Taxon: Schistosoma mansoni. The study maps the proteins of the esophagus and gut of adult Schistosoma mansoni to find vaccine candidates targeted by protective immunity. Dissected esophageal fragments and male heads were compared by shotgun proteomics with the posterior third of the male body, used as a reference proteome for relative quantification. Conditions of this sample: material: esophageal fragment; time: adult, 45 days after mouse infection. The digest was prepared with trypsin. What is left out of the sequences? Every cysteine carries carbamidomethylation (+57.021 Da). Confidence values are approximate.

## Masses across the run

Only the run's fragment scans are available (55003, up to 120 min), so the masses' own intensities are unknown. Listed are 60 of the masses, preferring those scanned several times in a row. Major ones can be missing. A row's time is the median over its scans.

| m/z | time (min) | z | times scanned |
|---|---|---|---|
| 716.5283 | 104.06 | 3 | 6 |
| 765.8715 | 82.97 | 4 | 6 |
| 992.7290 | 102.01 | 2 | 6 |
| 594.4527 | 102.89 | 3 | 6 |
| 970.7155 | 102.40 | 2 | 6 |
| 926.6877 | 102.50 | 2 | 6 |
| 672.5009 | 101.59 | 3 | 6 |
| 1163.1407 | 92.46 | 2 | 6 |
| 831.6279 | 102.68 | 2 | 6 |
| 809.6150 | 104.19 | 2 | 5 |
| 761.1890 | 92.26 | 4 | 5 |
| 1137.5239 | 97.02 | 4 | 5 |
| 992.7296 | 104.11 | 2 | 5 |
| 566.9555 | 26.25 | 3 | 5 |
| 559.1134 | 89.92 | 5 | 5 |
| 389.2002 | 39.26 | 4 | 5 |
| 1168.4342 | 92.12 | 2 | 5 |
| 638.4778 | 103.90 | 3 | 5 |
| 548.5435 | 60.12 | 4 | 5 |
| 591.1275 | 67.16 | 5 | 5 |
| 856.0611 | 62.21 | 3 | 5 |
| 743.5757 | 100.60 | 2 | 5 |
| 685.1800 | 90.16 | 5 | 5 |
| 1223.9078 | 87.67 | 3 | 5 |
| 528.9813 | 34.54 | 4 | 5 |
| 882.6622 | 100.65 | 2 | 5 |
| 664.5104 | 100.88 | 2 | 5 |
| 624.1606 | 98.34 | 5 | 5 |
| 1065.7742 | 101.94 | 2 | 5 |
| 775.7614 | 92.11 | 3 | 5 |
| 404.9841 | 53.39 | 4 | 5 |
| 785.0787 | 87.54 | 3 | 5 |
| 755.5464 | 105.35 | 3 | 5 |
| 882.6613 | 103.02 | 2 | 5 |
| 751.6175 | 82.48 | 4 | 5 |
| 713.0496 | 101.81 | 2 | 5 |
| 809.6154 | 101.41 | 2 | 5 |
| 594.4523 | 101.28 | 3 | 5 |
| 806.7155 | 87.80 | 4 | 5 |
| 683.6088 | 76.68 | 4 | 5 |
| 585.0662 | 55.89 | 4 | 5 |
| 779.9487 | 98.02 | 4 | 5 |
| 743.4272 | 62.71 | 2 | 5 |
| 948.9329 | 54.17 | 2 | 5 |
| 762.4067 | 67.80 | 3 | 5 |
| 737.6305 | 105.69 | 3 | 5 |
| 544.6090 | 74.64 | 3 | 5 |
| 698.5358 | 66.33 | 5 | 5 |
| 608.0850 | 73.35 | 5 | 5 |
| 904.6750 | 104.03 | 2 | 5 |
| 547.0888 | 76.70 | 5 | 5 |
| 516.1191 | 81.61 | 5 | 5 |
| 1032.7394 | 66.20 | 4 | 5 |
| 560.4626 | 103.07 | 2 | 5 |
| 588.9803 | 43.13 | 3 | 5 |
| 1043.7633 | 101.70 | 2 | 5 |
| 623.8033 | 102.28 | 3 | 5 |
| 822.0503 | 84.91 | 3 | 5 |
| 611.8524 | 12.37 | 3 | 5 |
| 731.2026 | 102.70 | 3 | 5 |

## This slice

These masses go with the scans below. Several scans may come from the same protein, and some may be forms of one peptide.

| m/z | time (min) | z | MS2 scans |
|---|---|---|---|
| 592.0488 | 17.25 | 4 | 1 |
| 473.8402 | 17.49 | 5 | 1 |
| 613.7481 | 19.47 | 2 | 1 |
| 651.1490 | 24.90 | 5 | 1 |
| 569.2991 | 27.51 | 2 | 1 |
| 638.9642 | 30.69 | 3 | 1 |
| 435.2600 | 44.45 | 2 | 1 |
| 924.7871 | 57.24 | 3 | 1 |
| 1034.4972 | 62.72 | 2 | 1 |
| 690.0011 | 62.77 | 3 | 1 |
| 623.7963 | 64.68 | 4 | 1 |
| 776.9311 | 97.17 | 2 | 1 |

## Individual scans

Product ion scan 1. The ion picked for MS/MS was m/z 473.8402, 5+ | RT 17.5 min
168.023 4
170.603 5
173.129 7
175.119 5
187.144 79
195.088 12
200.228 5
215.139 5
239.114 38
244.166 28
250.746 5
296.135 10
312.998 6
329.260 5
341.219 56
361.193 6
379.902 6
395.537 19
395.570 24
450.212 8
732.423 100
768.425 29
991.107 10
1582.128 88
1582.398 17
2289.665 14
Possible peptides:
1. THGATSTSTHGATSTAKPAASTPPK, probability 0.60
Protein: MEG-14 (M1GUG5), if the peptide is right
Assignments: y2 (244.166), y3 (341.219), y8 (768.425), b2 (239.114), b3 (296.135), b5-H2O (450.212)

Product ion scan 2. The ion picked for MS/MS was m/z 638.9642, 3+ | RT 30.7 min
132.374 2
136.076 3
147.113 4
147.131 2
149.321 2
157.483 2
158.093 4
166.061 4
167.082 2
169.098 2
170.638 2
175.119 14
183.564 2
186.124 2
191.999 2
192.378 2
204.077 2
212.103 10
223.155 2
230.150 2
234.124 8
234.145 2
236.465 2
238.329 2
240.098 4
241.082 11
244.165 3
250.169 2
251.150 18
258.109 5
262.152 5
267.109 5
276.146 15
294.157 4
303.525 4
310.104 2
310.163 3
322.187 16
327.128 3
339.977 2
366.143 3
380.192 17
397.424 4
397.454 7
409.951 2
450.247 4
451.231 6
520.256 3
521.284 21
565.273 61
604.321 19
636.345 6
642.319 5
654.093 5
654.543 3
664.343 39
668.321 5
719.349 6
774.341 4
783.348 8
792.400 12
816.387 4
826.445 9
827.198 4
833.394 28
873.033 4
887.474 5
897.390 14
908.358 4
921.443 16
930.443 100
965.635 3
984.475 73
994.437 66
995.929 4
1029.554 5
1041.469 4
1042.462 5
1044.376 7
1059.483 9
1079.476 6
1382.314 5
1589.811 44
Possible peptides:
1. IHEANVQEPNDM(+15.99)AQFR, probability 0.99
Protein: Eukaryotic translation initiation factor 3 subunit L (A0A5K4FC02)
Assignments: y1 (175.119), y2 (322.187), y3 (450.247), y4 (521.284), y5 (668.321), y6 (783.348), y7 (897.390), y8 (994.437), b2 (251.150), b3 (380.192), b4 (451.231), b5 (565.273), b6 (664.343), b7 (792.400), b8 (921.443), y1-NH3 (158.093), y5-CH4SO (604.321), y6-CH4SO (719.349), y7-CH4SO (833.394), y8-CH4SO (930.443), y9-CH4SO (1059.483), a2 (223.155), a6 (636.345), int. PND (327.128)

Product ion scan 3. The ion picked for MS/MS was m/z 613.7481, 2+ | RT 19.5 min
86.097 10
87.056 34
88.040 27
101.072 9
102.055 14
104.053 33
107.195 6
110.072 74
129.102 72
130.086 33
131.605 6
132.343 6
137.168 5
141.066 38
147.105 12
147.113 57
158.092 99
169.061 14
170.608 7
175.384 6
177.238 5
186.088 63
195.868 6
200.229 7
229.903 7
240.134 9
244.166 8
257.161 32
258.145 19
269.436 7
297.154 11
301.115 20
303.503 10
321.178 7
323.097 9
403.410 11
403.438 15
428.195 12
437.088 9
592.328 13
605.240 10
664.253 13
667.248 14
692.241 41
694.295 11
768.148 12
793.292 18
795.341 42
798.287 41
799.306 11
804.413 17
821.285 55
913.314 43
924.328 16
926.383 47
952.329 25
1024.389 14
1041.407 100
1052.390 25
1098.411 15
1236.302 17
Possible peptides:
1. NADMTHEMQK with a sodium ion in place of a proton (+21.982 Da) (unlocalised), probability 0.90
Protein: Dynein light chain (A0A5K4F6V1)
Assignments: y1 (147.113), y5 (694.295), y6 (795.341), y7 (926.383), y8 (1041.407), b2 (186.088), b3 (301.115), b7 (821.285), b8 (952.329), y1-H2O (129.102), y1-NH3 (130.086), y2-H2O (257.161), y2-NH3 (258.145), y8-NH3 (1024.389), b2-NH3 (169.061), a1 (87.056), a2 (158.092), a7 (793.292), a8 (924.328), parent-NH3^2+ (605.240), imm. D (88.040), imm. Q (101.072), imm. M (104.053), imm. H (110.072)

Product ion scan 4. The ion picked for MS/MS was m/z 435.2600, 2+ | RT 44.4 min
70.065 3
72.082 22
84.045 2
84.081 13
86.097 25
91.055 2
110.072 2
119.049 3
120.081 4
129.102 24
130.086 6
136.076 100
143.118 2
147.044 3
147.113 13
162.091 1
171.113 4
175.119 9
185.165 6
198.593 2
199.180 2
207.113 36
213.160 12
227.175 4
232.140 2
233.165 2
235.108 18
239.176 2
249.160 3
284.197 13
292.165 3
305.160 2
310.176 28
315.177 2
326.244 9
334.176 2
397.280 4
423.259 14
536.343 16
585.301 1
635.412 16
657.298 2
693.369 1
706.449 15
Possible peptides:
1. YAVLLYK, probability 0.99
Protein: Dynein light chain (A0A5K4F6V1)
Assignments: y1 (147.113), y2 (310.176), y3 (423.259), y4 (536.343), y5 (635.412), y6 (706.449), b2 (235.108), b3 (334.176), y1-H2O (129.102), y1-NH3 (130.086), y2-H2O (292.165), a2 (207.113), int. AV-CO (143.118), int. AV (171.113), int. VL-CO (185.165), int. LL-CO (199.180), int. VL (213.160), int. LL (227.175), int. AVL (284.197), int. VLL (326.244), int. AVLL (397.280), imm. V (72.082), imm. K-NH3 (84.081), imm. L/I (86.097), imm. Y (136.076)

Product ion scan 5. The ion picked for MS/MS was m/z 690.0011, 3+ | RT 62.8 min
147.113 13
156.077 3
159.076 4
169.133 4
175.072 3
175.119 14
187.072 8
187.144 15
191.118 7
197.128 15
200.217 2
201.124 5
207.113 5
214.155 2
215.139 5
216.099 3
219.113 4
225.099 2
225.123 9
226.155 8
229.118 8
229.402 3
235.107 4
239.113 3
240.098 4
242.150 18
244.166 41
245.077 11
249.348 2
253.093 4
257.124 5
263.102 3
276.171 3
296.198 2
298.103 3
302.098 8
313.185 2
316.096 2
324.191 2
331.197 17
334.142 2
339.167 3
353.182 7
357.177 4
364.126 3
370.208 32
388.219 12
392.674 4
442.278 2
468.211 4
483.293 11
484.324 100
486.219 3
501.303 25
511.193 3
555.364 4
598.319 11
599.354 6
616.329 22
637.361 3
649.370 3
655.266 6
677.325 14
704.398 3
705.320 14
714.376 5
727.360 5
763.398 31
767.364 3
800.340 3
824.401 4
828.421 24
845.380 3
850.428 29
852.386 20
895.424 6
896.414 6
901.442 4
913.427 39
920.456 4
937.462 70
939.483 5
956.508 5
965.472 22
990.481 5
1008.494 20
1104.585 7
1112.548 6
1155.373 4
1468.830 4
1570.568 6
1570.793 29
Possible peptides:
1. LQQLDEGEFASSFDLGSPK, probability 0.99
Protein: Eukaryotic translation initiation factor 3 subunit L (A0A5K4FC02)
Assignments: y1 (147.113), y2 (244.166), y3 (331.197), y4 (388.219), y5 (501.303), y6 (616.329), y7 (763.398), y8 (850.428), y9 (937.462), y10 (1008.494), b2 (242.150), b3 (370.208), b4 (483.293), b5 (598.319), b6 (727.360), b8 (913.427), y2-H2O (226.155), y3-H2O (313.185), y10-H2O (990.481), b2-NH3 (225.123), b3-NH3 (353.182), b7-NH3 (767.364), a2 (214.155), int. AS (159.076), int. SS (175.072), int. EG (187.072), int. FA-CO (191.118), int. LD-CO (201.124), int. SF-CO (207.113), int. FA (219.113), int. LD (229.118), int. SF (235.107), int. DE (245.077), int. QQ (257.124), int. FD (263.102), int. DEG (302.098), int. GEF (334.142), int. QLD (357.177), int. QLDE (486.219)

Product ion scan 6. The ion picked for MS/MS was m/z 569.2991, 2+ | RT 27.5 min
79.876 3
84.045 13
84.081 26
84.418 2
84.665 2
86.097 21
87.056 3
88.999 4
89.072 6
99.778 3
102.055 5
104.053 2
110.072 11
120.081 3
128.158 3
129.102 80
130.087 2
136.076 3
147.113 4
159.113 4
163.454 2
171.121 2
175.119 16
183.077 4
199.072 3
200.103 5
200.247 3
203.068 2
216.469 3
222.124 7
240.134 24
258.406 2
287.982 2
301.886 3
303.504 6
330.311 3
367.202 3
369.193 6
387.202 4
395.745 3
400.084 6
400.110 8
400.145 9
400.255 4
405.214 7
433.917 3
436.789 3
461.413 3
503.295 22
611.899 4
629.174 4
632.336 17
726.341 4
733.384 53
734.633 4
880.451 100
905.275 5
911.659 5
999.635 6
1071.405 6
Possible peptides:
1. EKFTETLNR, probability 0.99
Protein: Eukaryotic translation initiation factor 3 subunit L (A0A5K4FC02)
Assignments: y1 (175.119), y4 (503.295), y5 (632.336), y6 (733.384), y7 (880.451), b3 (405.214), b2-H2O (240.134), b3-H2O (387.202), a1 (102.055), imm. E-H2O (84.045), imm. K-NH3 (84.081), imm. L/I (86.097), imm. N (87.056), imm. F (120.081)

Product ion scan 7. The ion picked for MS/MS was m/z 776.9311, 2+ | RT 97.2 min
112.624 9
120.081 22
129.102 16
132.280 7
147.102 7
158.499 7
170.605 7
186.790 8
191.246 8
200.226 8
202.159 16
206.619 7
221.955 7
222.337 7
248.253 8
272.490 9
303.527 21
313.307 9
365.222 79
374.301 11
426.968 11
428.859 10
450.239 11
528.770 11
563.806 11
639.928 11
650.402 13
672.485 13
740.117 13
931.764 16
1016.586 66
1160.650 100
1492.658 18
Possible peptides: no reliable match

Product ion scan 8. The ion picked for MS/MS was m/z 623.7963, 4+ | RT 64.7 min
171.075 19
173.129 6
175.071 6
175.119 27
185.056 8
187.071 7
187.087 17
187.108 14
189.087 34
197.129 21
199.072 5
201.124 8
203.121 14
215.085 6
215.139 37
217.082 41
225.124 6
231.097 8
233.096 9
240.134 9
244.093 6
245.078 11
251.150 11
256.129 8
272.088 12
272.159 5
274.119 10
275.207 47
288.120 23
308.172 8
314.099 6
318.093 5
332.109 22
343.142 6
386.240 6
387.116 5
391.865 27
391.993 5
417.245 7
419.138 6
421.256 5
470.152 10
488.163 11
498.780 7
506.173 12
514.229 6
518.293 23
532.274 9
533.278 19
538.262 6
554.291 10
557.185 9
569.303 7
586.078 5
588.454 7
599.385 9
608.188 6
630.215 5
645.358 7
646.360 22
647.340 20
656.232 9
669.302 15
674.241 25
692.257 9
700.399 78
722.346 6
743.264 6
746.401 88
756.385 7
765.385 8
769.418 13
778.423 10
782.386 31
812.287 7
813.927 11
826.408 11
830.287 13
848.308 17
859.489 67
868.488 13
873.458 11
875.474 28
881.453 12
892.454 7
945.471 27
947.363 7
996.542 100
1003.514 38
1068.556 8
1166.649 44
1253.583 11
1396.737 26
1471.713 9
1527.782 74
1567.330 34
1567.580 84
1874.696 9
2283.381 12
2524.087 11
Possible peptides:
1. TDDSSWSSVMTEGLHIVENEKK, probability 0.99
Protein: CS domain-containing protein (A0A3Q0KMU1)
Assignments: y2 (275.207), y4 (518.293), y5 (647.340), y6 (746.401), y7 (859.489), y8 (996.542), y8^2+ (498.780), y10 (1166.649), y12 (1396.737), y13 (1527.782), y14^2+ (813.927), b2 (217.082), b3 (332.109), b4 (419.138), b5 (506.173), b6 (692.257), y3-H2O (386.240), y16-NH3^2+ (892.454), b2-H2O (199.072), b3-H2O (314.099), b5-H2O (488.163), b6-H2O (674.241), b8-H2O (848.308), b9-H2O (947.363), a2 (189.087), int. SS (175.071), int. EG (187.071), int. SV (187.108), int. MT-H2O (215.085), int. TE (231.097), int. MT (233.096), int. EN (244.093), int. LH (251.150), int. SW (274.119), int. TEG (288.120), int. GLH (308.172), int. DDS (318.093), int. GLHI (421.256)

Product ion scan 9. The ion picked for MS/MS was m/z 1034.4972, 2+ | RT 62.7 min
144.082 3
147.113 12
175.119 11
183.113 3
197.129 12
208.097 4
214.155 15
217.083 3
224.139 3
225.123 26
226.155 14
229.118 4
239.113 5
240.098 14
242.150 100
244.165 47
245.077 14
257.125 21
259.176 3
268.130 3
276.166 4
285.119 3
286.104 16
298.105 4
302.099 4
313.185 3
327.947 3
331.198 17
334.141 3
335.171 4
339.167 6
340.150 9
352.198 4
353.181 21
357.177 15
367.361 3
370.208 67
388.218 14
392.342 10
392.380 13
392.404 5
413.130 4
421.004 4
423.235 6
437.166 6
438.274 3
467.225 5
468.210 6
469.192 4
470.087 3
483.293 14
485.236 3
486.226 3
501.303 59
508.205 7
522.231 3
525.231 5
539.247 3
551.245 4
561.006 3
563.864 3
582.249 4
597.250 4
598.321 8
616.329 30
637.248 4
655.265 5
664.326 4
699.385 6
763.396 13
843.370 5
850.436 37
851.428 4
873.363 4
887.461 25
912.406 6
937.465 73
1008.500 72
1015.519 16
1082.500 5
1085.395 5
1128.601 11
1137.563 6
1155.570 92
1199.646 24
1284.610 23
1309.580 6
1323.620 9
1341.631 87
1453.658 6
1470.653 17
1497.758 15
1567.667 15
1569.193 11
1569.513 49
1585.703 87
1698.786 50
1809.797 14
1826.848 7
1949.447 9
Same neutral mass as scan 5, at another charge and at about the same time. Shared peaks include scan 5's y3, y4, y5, y6, y7, y8, y9 and y10.
Possible peptides:
1. LQQLDEGEFASSFDLGSPK, probability 0.99
Protein: Eukaryotic translation initiation factor 3 subunit L (A0A5K4FC02)
Assignments: y1 (147.113), y2 (244.165), y3 (331.198), y4 (388.218), y5 (501.303), y6 (616.329), y7 (763.396), y8 (850.436), y9 (937.465), y10 (1008.500), y11 (1155.570), y12 (1284.610), y13 (1341.631), y15 (1585.703), y16 (1698.786), y17 (1826.848), b2 (242.150), b3 (370.208), b4 (483.293), b5 (598.321), y2-H2O (226.155), y3-H2O (313.185), y11-H2O (1137.563), y13-H2O (1323.620), y14-NH3 (1453.658), b2-H2O (224.139), b2-NH3 (225.123), b3-H2O (352.198), b3-NH3 (353.181), a2 (214.155), int. DE-CO (217.083), int. LD (229.118), int. DE (245.077), int. QQ (257.125), int. DEG (302.099), int. GEF (334.141), int. QLD (357.177), int. SSFD (437.166), int. QQLD (485.236)

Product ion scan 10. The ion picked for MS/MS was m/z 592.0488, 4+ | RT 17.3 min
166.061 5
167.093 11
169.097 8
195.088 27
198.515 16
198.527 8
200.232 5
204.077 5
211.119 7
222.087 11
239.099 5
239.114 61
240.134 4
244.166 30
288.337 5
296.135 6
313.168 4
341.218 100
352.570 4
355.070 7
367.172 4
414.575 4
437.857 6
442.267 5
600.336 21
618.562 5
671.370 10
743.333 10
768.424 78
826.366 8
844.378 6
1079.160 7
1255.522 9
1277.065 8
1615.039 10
Possible peptides:
1. THGATSTSTHGATSTAKPAASTPPK, probability 0.90
Protein: MEG-14 (M1GUG5)
Assignments: y2 (244.166), y3 (341.218), y4 (442.267), y6 (600.336), y7 (671.370), y8 (768.424), b2 (239.114), b3 (296.135), b4 (367.172), b8 (743.333), b9 (844.378), b9-H2O (826.366), a2 (211.119), int. HG-CO (167.093), int. PA (169.097), int. HG (195.088), int. PAA (240.134)

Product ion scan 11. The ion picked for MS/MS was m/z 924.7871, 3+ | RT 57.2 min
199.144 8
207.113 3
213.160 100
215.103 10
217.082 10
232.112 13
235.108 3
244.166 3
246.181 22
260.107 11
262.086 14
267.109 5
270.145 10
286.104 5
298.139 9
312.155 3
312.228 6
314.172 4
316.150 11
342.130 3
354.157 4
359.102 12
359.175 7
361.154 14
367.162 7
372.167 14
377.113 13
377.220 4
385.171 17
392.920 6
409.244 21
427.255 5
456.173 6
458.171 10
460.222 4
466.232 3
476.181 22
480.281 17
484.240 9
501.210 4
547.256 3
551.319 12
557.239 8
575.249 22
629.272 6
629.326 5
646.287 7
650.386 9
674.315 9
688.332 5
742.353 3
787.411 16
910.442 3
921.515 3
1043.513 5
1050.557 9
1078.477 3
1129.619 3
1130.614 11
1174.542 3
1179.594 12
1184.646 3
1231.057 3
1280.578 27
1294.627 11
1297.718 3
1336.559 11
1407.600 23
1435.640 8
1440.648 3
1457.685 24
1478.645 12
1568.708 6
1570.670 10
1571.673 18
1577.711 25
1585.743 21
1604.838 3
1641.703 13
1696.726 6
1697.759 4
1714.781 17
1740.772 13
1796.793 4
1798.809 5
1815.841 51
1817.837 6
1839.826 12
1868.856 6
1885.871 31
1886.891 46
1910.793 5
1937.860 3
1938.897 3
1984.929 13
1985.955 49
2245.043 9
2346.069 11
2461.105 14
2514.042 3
Possible peptides:
1. IVVDTCVVATEQYDEERDVAAYVK, probability 0.99
Protein: Dynein light chain (G4LY04)
Assignments: y2 (246.181), y3 (409.244), y4 (480.281), y5 (551.319), y6 (650.386), y8 (921.515), y9 (1050.557), y10 (1179.594), y11 (1294.627), y12 (1457.685), y13 (1585.743), y14 (1714.781), y15 (1815.841), y16 (1886.891), y17 (1985.955), y19 (2245.043), y20 (2346.069), y21 (2461.105), y21^2+ (1231.057), b2 (213.160), b3 (312.228), b4 (427.255), b6 (688.332), y12-NH3 (1440.648), y13-NH3 (1568.708), y14-NH3 (1697.759), y15-NH3 (1798.809), y16-H2O (1868.856), int. VV (199.144), int. AY-CO (207.113), int. VD (215.103), int. DT (217.082), int. CV-CO (232.112), int. AY (235.108), int. CV (260.107), int. TC (262.086), int. VDT-H2O (298.139), int. VVD (314.172), int. VDT (316.150), int. DTC-H2O (359.102), int. CVV (359.175), int. TCV (361.154), int. DTC (377.113), int. TCVV (460.222), int. VDTC (476.181)

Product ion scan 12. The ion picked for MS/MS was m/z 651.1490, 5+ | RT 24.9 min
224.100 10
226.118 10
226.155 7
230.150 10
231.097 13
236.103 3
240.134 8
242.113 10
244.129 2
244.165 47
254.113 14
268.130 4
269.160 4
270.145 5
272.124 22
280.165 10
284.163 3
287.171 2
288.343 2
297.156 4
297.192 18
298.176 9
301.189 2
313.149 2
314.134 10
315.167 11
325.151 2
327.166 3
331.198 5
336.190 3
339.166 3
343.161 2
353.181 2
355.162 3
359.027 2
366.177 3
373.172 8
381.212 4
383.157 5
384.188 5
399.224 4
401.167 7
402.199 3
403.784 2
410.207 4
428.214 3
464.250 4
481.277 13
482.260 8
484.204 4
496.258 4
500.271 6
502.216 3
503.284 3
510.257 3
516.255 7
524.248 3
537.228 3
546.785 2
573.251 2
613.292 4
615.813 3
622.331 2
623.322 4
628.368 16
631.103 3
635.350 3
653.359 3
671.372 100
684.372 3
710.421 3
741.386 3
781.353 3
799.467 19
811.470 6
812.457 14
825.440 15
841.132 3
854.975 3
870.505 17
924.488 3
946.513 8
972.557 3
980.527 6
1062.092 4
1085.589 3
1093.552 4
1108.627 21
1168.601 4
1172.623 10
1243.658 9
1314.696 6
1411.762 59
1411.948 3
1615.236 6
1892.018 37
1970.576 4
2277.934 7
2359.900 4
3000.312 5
Possible peptides:
1. AAATSTTEPTVTTKPSPAKPAASNTAKPAASTPK, probability 0.85
Protein: MEG-14 (M1GUG5)
Assignments: y2 (244.165), y5 (503.284), y7 (671.372), y7^2+ (336.190), y8 (799.467), y9 (870.505), y11 (1085.589), y12 (1172.623), y13 (1243.658), y13^2+ (622.331), y14 (1314.696), y15 (1411.762), y20 (1892.018), y20^2+ (946.513), b4 (315.167), b5 (402.199), y2-H2O (226.155), y7-H2O (653.359), b4-H2O (297.156), b5-H2O (384.188), a4 (287.171), int. AAT-H2O (226.118), int. TK (230.150), int. TE (231.097), int. PAA (240.134), int. AAT (244.129), int. PTV-H2O (280.165), int. PAK (297.192), int. PTV (298.176), int. TAK (301.189), int. PAAS (327.166), int. TTK (331.198), int. PSPA (353.181), int. PTVT (399.224), int. PAAST (428.214), int. PSPAK (481.277), int. PTVTT (500.271), int. PTVTTK (628.368)

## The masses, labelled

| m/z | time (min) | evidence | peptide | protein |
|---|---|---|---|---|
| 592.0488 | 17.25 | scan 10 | THGATSTSTHGATSTAKPAASTPPK | MEG-14 (M1GUG5) |
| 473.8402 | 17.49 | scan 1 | THGATSTSTHGATSTAKPAASTPPK (uncertain) | MEG-14 (M1GUG5), if the peptide is right |
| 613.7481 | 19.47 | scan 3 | NADMTHEMQK with a sodium ion in place of a proton (+21.982 Da); the site is not settled | Dynein light chain (A0A5K4F6V1) |
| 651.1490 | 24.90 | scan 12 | AAATSTTEPTVTTKPSPAKPAASNTAKPAASTPK | MEG-14 (M1GUG5) |
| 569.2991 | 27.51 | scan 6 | EKFTETLNR | Eukaryotic translation initiation factor 3 subunit L (A0A5K4FC02) |
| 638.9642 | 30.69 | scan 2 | IHEANVQEPNDM(+15.99)AQFR | Eukaryotic translation initiation factor 3 subunit L (A0A5K4FC02) |
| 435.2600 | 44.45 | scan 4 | YAVLLYK | Dynein light chain (A0A5K4F6V1) |
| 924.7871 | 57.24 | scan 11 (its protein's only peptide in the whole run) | IVVDTCVVATEQYDEERDVAAYVK | Dynein light chain (G4LY04) (rests on one peptide) |
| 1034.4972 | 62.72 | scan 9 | LQQLDEGEFASSFDLGSPK | Eukaryotic translation initiation factor 3 subunit L (A0A5K4FC02) |
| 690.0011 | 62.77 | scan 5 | LQQLDEGEFASSFDLGSPK | Eukaryotic translation initiation factor 3 subunit L (A0A5K4FC02) |
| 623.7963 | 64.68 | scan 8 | TDDSSWSSVMTEGLHIVENEKK | CS domain-containing protein (A0A3Q0KMU1) |
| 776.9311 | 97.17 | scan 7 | no label | - |

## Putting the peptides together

- Scans 2, 5, 6 and 9: 3 peptides of Eukaryotic translation initiation factor 3 subunit L (A0A5K4FC02). These scans cover residues 334-361 and 523-538 of its 539 residues.
- Scans 3 and 4: 2 peptides of Dynein light chain (A0A5K4F6V1). These scans cover residues 13-22 and 84-90 of its 92 residues.
- Scans 10 and 12: 2 peptides of MEG-14 (M1GUG5). These scans cover residues 7-31 and 47-80 of its 86 residues. Scan 1 may belong here too.